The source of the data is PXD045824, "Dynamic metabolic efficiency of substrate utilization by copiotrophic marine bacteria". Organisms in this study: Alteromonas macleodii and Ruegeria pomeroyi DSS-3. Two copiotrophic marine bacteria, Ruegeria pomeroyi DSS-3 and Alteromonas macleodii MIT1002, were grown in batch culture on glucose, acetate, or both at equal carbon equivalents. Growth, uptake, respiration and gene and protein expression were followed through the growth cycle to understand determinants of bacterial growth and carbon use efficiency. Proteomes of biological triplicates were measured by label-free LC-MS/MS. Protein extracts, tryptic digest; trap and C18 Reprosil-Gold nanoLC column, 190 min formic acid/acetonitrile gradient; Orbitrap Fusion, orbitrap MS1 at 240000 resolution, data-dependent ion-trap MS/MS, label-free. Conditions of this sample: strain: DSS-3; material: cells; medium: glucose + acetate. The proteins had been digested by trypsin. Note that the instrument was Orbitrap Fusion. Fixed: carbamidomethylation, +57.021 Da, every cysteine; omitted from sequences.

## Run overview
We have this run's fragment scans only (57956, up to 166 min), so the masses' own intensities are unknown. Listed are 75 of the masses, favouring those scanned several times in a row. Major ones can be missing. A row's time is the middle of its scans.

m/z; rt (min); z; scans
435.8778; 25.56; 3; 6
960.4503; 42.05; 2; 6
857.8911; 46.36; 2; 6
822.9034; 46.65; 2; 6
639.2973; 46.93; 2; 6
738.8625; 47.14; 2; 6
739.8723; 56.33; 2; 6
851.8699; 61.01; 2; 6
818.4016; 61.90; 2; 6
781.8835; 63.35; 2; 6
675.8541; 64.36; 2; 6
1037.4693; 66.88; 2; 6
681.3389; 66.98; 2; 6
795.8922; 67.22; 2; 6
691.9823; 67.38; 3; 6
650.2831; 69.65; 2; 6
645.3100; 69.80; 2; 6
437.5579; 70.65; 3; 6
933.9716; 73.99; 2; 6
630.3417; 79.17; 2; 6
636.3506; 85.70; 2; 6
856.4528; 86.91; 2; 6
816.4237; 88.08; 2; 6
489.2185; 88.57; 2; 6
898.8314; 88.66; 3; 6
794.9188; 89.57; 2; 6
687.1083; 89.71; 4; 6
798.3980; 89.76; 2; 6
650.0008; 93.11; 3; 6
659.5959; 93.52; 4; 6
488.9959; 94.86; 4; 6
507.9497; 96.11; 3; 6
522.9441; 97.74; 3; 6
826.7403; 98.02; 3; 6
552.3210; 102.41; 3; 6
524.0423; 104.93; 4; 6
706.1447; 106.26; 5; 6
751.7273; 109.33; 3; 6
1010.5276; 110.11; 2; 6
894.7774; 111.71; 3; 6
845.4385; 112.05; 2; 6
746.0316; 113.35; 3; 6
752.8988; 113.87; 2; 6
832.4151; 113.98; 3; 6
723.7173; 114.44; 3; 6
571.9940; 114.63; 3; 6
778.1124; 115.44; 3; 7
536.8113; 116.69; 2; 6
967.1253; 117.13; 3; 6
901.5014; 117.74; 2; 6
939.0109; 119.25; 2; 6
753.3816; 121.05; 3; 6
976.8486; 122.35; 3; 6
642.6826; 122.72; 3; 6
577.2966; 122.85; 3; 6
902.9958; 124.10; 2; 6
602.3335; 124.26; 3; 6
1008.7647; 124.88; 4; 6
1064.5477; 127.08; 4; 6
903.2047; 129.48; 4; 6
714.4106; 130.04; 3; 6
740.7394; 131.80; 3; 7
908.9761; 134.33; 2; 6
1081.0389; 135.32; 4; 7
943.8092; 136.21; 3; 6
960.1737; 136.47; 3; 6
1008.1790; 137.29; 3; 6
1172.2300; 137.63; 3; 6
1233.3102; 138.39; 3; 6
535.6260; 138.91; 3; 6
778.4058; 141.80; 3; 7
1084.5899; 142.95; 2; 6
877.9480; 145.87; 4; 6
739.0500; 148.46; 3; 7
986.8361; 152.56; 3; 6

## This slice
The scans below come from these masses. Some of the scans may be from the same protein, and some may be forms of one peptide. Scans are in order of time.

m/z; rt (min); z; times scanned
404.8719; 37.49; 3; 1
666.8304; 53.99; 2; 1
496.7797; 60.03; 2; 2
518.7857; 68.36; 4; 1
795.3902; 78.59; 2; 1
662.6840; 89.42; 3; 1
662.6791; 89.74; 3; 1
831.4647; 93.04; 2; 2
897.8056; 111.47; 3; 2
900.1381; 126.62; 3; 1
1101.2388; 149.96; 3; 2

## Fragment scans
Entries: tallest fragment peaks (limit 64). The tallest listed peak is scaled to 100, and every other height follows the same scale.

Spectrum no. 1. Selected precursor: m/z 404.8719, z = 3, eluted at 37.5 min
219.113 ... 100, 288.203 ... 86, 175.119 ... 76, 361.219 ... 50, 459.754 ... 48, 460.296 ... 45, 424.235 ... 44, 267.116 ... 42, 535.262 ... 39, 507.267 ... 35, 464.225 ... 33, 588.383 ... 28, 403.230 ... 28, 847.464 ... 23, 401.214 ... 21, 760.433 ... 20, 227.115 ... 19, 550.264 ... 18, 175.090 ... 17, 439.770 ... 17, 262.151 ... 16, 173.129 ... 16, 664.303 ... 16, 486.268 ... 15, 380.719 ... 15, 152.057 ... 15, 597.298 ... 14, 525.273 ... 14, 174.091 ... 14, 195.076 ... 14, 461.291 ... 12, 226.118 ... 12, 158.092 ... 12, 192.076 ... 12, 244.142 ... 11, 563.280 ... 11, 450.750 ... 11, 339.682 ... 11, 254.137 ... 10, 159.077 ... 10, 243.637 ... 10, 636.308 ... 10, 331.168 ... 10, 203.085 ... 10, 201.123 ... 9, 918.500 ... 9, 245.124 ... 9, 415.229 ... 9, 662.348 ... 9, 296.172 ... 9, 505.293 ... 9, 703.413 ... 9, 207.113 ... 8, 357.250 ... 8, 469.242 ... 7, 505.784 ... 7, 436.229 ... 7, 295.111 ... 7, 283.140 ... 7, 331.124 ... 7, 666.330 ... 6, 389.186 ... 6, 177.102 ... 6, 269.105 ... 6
Peak assignments:
y1: 175.119
y3: 361.219
y9++: 459.754
y8++: 424.235
a2: 267.116
y5: 588.383
y8: 847.464
y7: 760.433
MA-CO internal: 175.090
y2: 262.151
y7++: 380.719
y10++: 525.273
y1-NH3: 158.092
y2-H2O: 244.142
y9-H2O++: 450.750
AS internal: 159.077
MA internal: 203.085
y9: 918.500
y2-NH3: 245.124
y8-H2O++: 415.229
y6: 703.413
b2: 295.111
ASGD internal: 331.124
Potential peptides:
1) YMASGDKVVSR - 99%
From: Glycosyl transferase, group 2 family protein (SPO2649, Q5LQ47)

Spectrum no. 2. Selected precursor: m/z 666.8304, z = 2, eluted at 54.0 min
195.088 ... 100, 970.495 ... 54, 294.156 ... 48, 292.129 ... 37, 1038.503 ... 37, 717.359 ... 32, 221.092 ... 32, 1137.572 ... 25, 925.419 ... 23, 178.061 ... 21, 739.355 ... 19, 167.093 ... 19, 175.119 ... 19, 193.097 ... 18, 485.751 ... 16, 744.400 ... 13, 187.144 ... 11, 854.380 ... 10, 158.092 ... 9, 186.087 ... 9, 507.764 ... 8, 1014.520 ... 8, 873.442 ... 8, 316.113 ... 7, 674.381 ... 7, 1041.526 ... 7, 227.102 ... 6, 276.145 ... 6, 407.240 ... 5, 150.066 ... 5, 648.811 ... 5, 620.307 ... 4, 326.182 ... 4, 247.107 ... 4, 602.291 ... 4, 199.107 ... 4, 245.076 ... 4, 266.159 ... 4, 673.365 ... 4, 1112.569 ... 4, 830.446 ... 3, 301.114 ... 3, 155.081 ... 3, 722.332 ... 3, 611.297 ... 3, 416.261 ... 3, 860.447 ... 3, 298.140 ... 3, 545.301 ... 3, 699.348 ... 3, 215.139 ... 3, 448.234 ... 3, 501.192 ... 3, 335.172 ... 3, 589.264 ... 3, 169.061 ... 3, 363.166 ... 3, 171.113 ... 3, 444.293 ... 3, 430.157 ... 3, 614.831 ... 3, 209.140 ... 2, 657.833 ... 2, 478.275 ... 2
Peak assignments:
y8: 970.495
b3: 292.129
b2: 221.092
y1: 175.119
a2: 193.097
y8++: 485.751
y6: 744.400
y1-NH3: 158.092
y7: 873.442
y9: 1041.526
y5: 673.365
y10: 1112.569
y3: 416.261
APE internal: 298.140
y4: 545.301
a4: 335.172
b6: 589.264
b4: 363.166
Potential peptides:
1) GYAAPEAQEQLR - 99%
From: Glycosyl transferase, group 2 family protein (SPO2649, Q5LQ47)
Apparently also in the isolation window: GHVLADQYAMAR/2 at m/z 666.33, with b2 195.088, b3 294.156, b4 407.240, y4 448.234, b5 478.275, y5 611.297, y6 739.355, y7 854.380, y8 925.419, y9 1038.503, y10 1137.572

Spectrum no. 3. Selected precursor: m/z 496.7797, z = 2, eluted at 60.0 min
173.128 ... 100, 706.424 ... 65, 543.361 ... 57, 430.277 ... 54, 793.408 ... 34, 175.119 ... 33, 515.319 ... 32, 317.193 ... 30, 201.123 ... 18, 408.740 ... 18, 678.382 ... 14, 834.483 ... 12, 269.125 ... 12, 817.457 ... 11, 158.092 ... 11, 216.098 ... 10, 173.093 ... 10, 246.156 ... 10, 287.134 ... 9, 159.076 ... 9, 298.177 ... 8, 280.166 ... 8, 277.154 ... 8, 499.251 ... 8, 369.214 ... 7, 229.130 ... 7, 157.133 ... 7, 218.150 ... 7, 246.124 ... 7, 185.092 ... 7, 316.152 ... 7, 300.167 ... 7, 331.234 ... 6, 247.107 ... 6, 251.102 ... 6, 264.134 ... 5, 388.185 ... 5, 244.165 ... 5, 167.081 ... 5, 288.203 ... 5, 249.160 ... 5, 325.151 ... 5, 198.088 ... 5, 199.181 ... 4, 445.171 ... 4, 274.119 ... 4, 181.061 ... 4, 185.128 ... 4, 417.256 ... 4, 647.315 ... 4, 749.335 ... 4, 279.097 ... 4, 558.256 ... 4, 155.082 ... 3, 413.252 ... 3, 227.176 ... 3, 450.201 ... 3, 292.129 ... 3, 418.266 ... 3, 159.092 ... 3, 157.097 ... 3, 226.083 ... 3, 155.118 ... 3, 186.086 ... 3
Peak assignments:
y6: 706.424
y5: 543.361
y4: 430.277
y1: 175.119
y3: 317.193
y7: 834.483
b3-H2O: 269.125
y7-NH3: 817.457
y1-NH3: 158.092
SQ internal: 216.098
y2: 246.156
b3: 287.134
b2: 159.076
YL internal: 277.154
y2-NH3: 229.130
LA-CO internal: 157.133
y3-NH3: 300.167
QY-CO internal: 264.134
YL-CO internal: 249.160
SQ-H2O internal: 198.088
LL-CO internal: 199.181
LA internal: 185.128
y4-NH3: 413.252
LL internal: 227.176
b4: 450.201
QY internal: 292.129
Potential peptides:
1) ASQYLLAAR - 99%
From: Glycosyl transferase, group 2 family protein (SPO2649, Q5LQ47)

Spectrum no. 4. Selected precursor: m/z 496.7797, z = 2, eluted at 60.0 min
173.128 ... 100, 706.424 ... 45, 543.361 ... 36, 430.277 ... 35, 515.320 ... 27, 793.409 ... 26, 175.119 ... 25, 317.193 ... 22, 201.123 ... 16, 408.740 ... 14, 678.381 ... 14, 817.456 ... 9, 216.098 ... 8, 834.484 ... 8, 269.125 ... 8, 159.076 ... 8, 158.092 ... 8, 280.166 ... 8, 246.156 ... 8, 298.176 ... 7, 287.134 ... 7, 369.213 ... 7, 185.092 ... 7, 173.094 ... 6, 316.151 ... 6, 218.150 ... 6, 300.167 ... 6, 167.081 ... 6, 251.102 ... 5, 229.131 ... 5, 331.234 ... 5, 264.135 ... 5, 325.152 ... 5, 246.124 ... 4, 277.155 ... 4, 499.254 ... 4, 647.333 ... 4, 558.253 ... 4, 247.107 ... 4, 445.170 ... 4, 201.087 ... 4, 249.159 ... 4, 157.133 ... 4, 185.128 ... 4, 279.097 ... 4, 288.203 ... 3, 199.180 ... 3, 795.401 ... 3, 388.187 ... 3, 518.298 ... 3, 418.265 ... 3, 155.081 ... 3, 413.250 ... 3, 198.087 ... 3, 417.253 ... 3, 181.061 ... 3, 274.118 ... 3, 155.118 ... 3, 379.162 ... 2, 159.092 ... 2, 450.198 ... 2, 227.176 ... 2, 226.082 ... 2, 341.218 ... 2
The same precursor as scan 3 and at about the same time. Shared peaks include scan 3's b4, y1, y2, y3, y4, y5, y6 and y7.
Peak assignments:
y6: 706.424
y5: 543.361
y4: 430.277
y1: 175.119
y3: 317.193
y7-NH3: 817.456
y7: 834.484
b3-H2O: 269.125
b2: 159.076
y1-NH3: 158.092
y2: 246.156
b3: 287.134
y3-NH3: 300.167
y2-NH3: 229.131
QYLL internal: 518.298
y4-NH3: 413.250
SQY internal: 379.162
b4: 450.198
Potential peptides:
1) ASQYLLAAR - 99%
From: Glycosyl transferase, group 2 family protein (SPO2649, Q5LQ47)

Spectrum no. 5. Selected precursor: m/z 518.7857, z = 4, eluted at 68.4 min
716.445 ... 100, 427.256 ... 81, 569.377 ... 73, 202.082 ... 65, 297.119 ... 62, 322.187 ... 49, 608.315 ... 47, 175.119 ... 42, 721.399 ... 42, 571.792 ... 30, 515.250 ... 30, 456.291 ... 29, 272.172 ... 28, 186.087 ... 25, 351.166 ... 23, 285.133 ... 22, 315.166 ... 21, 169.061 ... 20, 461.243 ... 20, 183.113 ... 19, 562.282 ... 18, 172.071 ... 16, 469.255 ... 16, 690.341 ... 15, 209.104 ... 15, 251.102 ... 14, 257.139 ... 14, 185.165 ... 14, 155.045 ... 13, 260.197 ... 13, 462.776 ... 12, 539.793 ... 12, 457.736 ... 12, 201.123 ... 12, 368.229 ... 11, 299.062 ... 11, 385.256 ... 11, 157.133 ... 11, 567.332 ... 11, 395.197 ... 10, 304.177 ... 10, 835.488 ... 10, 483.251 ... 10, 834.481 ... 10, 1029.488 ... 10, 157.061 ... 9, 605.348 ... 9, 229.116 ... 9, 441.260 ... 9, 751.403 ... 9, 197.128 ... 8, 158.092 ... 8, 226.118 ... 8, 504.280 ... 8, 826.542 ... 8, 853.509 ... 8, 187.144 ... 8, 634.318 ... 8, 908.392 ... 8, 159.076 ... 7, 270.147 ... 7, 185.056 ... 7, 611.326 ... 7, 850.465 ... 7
Peak assignments:
b10-H2O++: 515.250
b2: 172.071
b2-NH3: 155.045
y2: 260.197
b10-H2O: 1029.488
y16+++: 605.348
y7: 826.542
y15-NH3++: 850.465
Potential peptides:
1) GNSPQQHALNQALKEPVLK - 60%
2) something unlisted - 40%
From: Glycosyl transferase, group 2 family protein (SPO2649, Q5LQ47), if the peptide is right

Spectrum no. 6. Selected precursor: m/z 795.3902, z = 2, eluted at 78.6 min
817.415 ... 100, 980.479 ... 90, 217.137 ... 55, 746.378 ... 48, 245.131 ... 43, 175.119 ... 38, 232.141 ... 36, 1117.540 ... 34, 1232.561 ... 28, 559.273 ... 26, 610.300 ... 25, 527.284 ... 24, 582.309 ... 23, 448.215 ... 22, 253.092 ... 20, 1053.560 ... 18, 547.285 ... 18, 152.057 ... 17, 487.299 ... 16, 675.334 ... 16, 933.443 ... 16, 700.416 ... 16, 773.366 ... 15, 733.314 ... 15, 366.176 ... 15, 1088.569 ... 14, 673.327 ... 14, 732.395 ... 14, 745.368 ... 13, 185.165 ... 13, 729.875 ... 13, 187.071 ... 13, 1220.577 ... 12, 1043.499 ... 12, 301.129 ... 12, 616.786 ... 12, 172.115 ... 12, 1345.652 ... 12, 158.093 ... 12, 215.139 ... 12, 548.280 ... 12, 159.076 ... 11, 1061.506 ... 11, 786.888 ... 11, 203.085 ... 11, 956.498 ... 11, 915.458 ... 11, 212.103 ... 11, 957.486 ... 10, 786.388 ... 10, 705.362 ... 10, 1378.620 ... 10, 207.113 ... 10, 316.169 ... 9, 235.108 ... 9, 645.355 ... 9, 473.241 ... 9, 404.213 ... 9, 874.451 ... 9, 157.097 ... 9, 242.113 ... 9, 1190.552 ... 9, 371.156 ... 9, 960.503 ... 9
Peak assignments:
y8: 817.415
y9: 980.479
a2: 217.137
y7: 746.378
b2: 245.131
y1: 175.119
y2: 232.141
y10: 1117.540
y11: 1232.561
y10++: 559.273
b5: 610.300
a5: 582.309
y4: 448.215
DH internal: 253.092
y5: 547.285
y6: 675.334
b6: 773.366
LDH internal: 366.176
y12++: 673.327
a6: 745.368
y13++: 729.875
EG internal: 187.071
b9: 1043.499
HY internal: 301.129
y11++: 616.786
y12: 1345.652
y1-NH3: 158.093
EG-CO internal: 159.076
p-H2O++ isotope: 786.888
p-H2O++: 786.388
YA-CO internal: 207.113
YA internal: 235.108
b4: 473.241
Potential peptides:
1) MLLDHYAAQVSEGR - 99%
From: Glycosyl transferase, group 2 family protein (SPO2649, Q5LQ47)

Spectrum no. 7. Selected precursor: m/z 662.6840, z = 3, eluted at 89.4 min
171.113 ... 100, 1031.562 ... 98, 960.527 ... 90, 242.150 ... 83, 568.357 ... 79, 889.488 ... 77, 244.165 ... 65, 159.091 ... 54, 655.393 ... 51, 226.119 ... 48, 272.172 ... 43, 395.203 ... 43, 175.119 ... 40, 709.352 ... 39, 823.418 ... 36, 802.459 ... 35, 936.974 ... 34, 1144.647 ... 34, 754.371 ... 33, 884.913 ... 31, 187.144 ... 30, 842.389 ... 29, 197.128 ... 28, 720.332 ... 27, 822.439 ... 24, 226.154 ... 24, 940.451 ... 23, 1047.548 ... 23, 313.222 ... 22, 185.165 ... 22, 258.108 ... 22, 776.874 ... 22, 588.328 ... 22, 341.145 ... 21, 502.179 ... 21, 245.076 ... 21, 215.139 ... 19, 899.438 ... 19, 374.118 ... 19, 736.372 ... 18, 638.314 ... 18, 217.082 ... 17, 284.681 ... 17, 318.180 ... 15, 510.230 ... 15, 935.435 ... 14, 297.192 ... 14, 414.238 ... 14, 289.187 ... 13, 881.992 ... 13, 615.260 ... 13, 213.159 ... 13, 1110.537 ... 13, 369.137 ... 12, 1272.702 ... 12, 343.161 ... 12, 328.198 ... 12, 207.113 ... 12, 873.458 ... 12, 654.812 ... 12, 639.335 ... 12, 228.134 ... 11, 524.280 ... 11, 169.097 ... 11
Peak assignments:
b2: 171.113
y10: 1031.562
y9: 960.527
b3: 242.150
y5: 568.357
y8: 889.488
y6: 655.393
y2: 272.172
y1: 175.119
y15++: 823.418
y7: 802.459
y18++: 936.974
y11: 1144.647
b8: 842.389
KP internal: 226.154
EQ internal: 258.108
DEEQ internal: 502.179
DE internal: 245.076
DEE internal: 374.118
DE-CO internal: 217.082
y5++: 284.681
PAK internal: 297.192
y12: 1272.702
GAVD internal: 343.161
y6++: 328.198
GAV internal: 228.134
PA internal: 169.097
Potential peptides:
1) IGAVDEEQLAASFSPAKPR - 99%
From: Glycosyl transferase, group 2 family protein (SPO2649, Q5LQ47)

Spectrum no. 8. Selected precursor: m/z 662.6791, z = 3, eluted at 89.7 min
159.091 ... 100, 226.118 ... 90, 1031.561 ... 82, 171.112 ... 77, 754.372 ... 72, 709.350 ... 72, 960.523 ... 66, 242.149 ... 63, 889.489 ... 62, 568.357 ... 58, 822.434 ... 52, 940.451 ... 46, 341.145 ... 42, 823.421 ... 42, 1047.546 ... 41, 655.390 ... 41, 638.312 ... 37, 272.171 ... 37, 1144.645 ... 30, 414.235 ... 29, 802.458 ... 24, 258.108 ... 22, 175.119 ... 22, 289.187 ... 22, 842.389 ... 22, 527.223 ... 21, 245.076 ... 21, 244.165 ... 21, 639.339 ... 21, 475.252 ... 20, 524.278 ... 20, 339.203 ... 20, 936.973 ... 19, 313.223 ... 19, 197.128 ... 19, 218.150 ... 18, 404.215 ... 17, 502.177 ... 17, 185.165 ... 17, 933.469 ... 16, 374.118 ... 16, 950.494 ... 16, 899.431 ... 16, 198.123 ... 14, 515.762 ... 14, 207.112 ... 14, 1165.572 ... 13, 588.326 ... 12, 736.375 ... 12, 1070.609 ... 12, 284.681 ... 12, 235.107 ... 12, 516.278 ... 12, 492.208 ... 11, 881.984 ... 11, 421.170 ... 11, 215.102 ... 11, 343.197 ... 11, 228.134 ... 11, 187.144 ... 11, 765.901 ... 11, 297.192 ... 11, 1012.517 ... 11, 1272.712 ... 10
Same precursor as scan 7 and at about the same time. Recurring here: scan 7's y6, y7, y8, y9, y10, y11, y12 and y18++.
Peak assignments:
y10: 1031.561
b2: 171.112
y9: 960.523
b3: 242.149
y8: 889.489
y5: 568.357
y6: 655.390
y2: 272.171
y11: 1144.645
y7: 802.458
y1: 175.119
b8: 842.389
y18++: 936.973
DEEQ internal: 502.177
DEE internal: 374.118
y5++: 284.681
LAAS internal: 343.197
GAV internal: 228.134
y14++: 765.901
PAK internal: 297.192
y12: 1272.712
Potential peptides:
1) IGAVDEEQLAASFSPAKPR - 99%
From: Glycosyl transferase, group 2 family protein (SPO2649, Q5LQ47)

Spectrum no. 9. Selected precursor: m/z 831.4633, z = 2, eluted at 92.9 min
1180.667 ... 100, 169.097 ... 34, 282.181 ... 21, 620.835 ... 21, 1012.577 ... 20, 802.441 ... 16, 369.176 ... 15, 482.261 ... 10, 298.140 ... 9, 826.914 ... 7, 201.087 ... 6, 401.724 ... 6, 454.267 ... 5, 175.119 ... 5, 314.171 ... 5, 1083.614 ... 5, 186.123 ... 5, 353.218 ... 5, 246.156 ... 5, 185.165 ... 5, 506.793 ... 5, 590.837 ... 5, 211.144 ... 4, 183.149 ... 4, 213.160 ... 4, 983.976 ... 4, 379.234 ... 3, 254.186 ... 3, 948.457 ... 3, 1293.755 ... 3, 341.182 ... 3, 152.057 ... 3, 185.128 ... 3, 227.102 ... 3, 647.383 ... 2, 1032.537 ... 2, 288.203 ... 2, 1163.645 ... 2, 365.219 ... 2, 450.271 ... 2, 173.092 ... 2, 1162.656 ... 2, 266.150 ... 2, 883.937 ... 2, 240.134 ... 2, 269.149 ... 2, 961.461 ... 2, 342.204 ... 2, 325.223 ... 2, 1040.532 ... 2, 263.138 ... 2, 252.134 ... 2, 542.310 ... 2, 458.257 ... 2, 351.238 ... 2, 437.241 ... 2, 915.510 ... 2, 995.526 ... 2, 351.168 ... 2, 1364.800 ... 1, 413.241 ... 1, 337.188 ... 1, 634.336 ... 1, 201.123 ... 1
Peak assignments:
y12: 1180.667
PA internal: 169.097
PAL internal: 282.181
y10: 1012.577
y8: 802.441
b4: 369.176
b5: 482.261
b3: 298.140
b2: 201.087
y8++: 401.724
a5: 454.267
y1: 175.119
y11: 1083.614
ALPA internal: 353.218
y10++: 506.793
y12++: 590.837
LP internal: 211.144
LP-CO internal: 183.149
PALP internal: 379.234
y13: 1293.755
a4: 341.182
AL internal: 185.128
EP internal: 227.102
y13++: 647.383
y12-NH3: 1163.645
PALPA internal: 450.271
a2: 173.092
y12-H2O: 1162.656
PAP internal: 266.150
y11++: 542.310
b4-H2O: 351.168
y14: 1364.800
LS internal: 201.123
Potential peptides:
1) AEPALPAPLPSAATLSR - 99%
From: Glycosyl transferase, group 2 family protein (SPO2649, Q5LQ47)

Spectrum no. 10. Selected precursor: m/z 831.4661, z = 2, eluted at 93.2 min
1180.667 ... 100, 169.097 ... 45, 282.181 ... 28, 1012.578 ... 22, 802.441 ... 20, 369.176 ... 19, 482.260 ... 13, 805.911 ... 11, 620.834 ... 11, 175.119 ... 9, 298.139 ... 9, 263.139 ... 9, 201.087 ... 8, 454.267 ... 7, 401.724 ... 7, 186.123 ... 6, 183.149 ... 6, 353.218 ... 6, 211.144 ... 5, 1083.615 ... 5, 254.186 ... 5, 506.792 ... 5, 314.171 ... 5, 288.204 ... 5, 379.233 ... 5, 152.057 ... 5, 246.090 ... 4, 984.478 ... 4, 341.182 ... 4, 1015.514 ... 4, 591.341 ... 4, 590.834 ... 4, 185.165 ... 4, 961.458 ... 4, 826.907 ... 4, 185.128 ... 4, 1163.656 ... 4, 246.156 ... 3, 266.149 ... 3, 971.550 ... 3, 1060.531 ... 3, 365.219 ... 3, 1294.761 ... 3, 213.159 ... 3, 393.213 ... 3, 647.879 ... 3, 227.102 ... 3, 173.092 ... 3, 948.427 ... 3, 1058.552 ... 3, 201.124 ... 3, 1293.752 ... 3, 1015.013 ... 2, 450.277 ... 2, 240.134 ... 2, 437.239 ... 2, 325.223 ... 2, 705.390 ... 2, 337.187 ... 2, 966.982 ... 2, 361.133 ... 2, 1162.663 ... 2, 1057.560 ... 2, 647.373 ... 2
The same precursor as scan 9 and at about the same time. The peaks in common include that scan's y8++, y10, y10++, y11, y12, y12++, y13 and y13++.
Peak assignments:
y12: 1180.667
PA internal: 169.097
PAL internal: 282.181
y10: 1012.578
y8: 802.441
b4: 369.176
b5: 482.260
y1: 175.119
b3: 298.139
b2: 201.087
a5: 454.267
y8++: 401.724
LP-CO internal: 183.149
ALPA internal: 353.218
LP internal: 211.144
y11: 1083.615
y10++: 506.792
PALP internal: 379.233
a4: 341.182
y12++ isotope: 591.341
y12++: 590.834
AL internal: 185.128
PAP internal: 266.149
y13 isotope: 1294.761
y8-NH3++: 393.213
y13++ isotope: 647.879
EP internal: 227.102
a2: 173.092
LS internal: 201.124
y13: 1293.752
y7: 705.390
y12-H2O: 1162.663
y13++: 647.373
Potential peptides:
1) AEPALPAPLPSAATLSR - 99%
From: Glycosyl transferase, group 2 family protein (SPO2649, Q5LQ47)

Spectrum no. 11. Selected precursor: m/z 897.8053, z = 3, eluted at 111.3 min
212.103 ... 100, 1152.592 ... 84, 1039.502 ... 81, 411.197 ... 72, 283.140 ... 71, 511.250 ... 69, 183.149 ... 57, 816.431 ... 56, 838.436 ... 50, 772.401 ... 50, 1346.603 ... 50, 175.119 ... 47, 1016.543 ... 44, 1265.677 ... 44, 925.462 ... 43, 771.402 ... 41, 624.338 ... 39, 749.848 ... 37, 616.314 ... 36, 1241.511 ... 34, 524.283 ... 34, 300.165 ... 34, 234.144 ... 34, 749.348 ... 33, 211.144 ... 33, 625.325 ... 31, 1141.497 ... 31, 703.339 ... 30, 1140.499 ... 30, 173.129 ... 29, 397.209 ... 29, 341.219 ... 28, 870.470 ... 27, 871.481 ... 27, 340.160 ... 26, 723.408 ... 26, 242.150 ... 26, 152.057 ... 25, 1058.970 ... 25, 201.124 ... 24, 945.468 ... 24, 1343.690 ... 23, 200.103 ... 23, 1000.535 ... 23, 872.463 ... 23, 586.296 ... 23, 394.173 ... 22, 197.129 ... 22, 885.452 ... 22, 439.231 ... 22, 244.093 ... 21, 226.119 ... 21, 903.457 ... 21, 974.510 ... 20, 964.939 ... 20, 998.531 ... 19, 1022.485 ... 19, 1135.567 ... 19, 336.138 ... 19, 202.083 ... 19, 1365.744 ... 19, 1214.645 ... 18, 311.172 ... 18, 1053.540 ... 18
Peak assignments:
y10: 1152.592
y9: 1039.502
PNAQ internal: 411.197
PNA internal: 283.140
y4: 511.250
b7: 816.431
y7: 838.436
b9: 1016.543
y11: 1265.677
y8: 925.462
y5: 624.338
PNAQL internal: 524.283
y2: 234.144
b6: 703.339
a2: 173.129
y3: 397.209
LLN internal: 341.219
y6: 723.408
b2: 201.124
b8-H2O: 885.452
b8: 903.457
b9-H2O: 998.531
y9-NH3: 1022.485
y10-NH3: 1135.567
Potential peptides:
1) SIKNEMISIPNAQLLNSDVINYSK - 99%
From: Small-conductance mechanosensitive channel (SPO2323, Q5LR09)

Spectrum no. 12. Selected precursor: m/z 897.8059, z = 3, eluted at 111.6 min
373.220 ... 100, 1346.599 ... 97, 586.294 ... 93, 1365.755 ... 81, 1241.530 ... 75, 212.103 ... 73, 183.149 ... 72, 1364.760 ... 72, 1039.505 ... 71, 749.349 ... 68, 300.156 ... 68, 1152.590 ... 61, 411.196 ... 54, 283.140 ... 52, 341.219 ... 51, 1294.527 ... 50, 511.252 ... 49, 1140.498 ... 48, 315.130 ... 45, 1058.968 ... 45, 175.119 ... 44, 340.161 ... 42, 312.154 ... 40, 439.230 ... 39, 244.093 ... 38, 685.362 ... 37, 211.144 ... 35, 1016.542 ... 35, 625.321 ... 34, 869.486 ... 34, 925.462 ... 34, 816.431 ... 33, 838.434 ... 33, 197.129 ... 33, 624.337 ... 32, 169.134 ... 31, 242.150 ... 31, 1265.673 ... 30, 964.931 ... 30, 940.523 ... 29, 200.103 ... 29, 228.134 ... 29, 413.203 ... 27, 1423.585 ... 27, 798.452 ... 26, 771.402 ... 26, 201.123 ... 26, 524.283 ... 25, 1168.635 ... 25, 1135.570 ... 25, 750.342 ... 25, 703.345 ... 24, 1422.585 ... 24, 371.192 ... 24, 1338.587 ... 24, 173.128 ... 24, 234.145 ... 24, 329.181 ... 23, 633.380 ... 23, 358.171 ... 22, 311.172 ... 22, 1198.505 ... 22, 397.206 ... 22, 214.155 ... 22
Same precursor as scan 11 and at about the same time. Shared peaks include that scan's y3, y4, y5, y7, y8, y9, y10 and y11.
Peak assignments:
y9: 1039.505
y10: 1152.590
y4: 511.252
b9: 1016.542
y8: 925.462
b7: 816.431
y7: 838.434
y5: 624.337
y11: 1265.673
b2: 201.123
y10-NH3: 1135.570
b6: 703.345
a2: 173.128
y2: 234.145
y3: 397.206
Potential peptides:
1) SIKNEMISIPNAQLLNSDVINYSK - 99%
From: Small-conductance mechanosensitive channel (SPO2323, Q5LR09)

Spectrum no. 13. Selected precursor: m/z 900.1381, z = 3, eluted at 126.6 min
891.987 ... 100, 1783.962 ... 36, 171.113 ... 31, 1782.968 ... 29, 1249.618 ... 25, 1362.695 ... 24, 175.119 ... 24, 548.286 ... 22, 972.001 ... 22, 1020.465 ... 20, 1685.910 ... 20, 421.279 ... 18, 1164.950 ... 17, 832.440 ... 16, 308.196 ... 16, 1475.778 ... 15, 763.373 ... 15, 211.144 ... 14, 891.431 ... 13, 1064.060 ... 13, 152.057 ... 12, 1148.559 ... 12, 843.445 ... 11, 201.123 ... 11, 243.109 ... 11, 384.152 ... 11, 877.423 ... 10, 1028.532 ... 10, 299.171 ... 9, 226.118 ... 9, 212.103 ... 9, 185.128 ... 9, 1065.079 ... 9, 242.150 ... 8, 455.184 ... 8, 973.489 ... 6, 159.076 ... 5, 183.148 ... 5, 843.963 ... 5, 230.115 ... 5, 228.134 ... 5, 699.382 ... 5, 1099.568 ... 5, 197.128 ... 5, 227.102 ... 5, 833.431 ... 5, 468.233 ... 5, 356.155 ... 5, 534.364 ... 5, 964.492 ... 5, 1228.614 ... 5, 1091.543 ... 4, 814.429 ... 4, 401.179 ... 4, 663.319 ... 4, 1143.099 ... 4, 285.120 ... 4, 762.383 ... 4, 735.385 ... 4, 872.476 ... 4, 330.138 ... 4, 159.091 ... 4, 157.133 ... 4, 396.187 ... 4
Peak assignments: nothing assigned
Potential peptides: no reliable match

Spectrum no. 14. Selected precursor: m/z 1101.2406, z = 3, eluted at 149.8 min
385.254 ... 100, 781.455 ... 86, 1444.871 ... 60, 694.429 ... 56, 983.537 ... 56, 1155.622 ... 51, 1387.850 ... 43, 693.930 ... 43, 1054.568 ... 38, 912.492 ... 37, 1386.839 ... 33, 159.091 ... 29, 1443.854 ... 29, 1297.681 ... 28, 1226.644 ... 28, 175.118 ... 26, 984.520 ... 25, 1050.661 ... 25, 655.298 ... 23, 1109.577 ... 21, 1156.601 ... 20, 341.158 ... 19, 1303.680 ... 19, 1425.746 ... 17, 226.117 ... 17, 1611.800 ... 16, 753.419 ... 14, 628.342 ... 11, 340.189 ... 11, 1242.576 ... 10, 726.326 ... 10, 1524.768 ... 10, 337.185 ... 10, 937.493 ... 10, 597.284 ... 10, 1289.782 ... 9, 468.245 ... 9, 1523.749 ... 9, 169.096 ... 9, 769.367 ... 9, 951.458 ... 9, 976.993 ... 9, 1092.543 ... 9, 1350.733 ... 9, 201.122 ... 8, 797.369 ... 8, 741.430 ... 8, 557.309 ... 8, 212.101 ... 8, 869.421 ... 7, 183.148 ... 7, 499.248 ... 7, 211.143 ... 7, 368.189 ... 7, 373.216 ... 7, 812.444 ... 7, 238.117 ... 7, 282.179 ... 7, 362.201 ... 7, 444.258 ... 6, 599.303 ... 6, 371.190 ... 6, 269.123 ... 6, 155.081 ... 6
Peak assignments:
y3: 385.254
y7: 781.455
y9: 983.537
y11: 1155.622
y10: 1054.568
y8: 912.492
Imm-W: 159.091
y13: 1297.681
y12: 1226.644
y1: 175.118
PGWWQ internal: 655.298
b10: 1109.577
PGW internal: 341.158
y14: 1425.746
GAP internal: 226.117
y15: 1611.800
PLEQE internal: 597.284
PLEQ internal: 468.245
AP internal: 169.096
b7: 769.367
b10-NH3: 1092.543
b13: 1350.733
PL-CO internal: 183.148
PL internal: 211.143
PAI internal: 282.179
LEQ internal: 371.190
b2-H2O: 155.081
Potential peptides:
1) ATPLEQELNLIGAPGWWQAATAAMPAIDPIR - 90%
From: Glycosyl transferase, group 2 family protein (SPO2649, Q5LQ47)

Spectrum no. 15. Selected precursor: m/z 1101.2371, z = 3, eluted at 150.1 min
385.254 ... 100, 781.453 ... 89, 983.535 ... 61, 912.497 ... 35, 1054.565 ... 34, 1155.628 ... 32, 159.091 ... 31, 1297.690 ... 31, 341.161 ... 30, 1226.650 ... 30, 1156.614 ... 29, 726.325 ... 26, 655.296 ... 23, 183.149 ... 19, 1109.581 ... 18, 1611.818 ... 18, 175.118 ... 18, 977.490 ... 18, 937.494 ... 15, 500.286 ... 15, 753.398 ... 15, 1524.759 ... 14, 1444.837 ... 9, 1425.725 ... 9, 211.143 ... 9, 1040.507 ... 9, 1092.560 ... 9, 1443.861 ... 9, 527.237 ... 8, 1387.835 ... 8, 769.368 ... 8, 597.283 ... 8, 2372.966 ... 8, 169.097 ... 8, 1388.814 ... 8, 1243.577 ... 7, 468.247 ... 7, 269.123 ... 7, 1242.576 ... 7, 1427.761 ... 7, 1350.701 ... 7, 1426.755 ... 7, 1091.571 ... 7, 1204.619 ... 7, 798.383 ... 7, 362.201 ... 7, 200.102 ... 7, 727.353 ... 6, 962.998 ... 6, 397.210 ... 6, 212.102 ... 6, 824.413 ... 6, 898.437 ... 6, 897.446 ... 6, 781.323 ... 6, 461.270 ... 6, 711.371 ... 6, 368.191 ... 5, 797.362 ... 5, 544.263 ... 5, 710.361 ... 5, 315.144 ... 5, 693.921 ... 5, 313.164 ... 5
The same precursor as scan 14 and at about the same time. Shared peaks include scan 14's y8, y9, y10, y11, y12, y13, y14 and y15.
Peak assignments:
y3: 385.254
y7: 781.453
y9: 983.535
y8: 912.497
y10: 1054.565
y11: 1155.628
Imm-W: 159.091
y13: 1297.690
PGW internal: 341.161
y12: 1226.650
PGWWQ internal: 655.296
PL-CO internal: 183.149
b10: 1109.581
y15: 1611.818
y1: 175.118
y4: 500.286
y14: 1425.725
PL internal: 211.143
y20++: 1040.507
b10-NH3: 1092.560
PGWW internal: 527.237
b7: 769.368
PLEQE internal: 597.283
AP internal: 169.097
b13: 1350.701
b10-H2O: 1091.571
QA internal: 200.102
PAID internal: 397.210
WQ internal: 315.144
Potential peptides:
1) ATPLEQELNLIGAPGWWQAATAAMPAIDPIR - 99%
From: Glycosyl transferase, group 2 family protein (SPO2649, Q5LQ47)

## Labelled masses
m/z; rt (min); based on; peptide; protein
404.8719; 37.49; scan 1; YMASGDKVVSR; Glycosyl transferase, group 2 family protein (Q5LQ47)
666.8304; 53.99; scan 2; GYAAPEAQEQLR; Glycosyl transferase, group 2 family protein (Q5LQ47)
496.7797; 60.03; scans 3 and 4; ASQYLLAAR; Glycosyl transferase, group 2 family protein (Q5LQ47)
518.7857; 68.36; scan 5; GNSPQQHALNQALKEPVLK (uncertain); Glycosyl transferase, group 2 family protein (Q5LQ47), if the peptide is right
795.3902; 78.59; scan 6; MLLDHYAAQVSEGR; Glycosyl transferase, group 2 family protein (Q5LQ47)
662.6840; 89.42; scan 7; IGAVDEEQLAASFSPAKPR; Glycosyl transferase, group 2 family protein (Q5LQ47)
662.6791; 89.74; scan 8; IGAVDEEQLAASFSPAKPR; Glycosyl transferase, group 2 family protein (Q5LQ47)
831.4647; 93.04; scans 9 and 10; AEPALPAPLPSAATLSR; Glycosyl transferase, group 2 family protein (Q5LQ47)
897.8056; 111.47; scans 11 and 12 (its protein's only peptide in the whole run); SIKNEMISIPNAQLLNSDVINYSK; Small-conductance mechanosensitive channel (Q5LR09) (rests on one peptide)
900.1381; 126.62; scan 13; unlabelled; -
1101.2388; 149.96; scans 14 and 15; ATPLEQELNLIGAPGWWQAATAAMPAIDPIR; Glycosyl transferase, group 2 family protein (Q5LQ47)

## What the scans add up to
- Scans 1, 2, 3, 4, 6, 7, 8, 9, 10, 14 and 15: 7 peptides of Glycosyl transferase, group 2 family protein (SPO2649, Q5LQ47). These scans cover residues 65-76, 138-182, 245-261, 272-282, 349-357 and 430-448 of its 793 residues. Scan 5 may belong here too.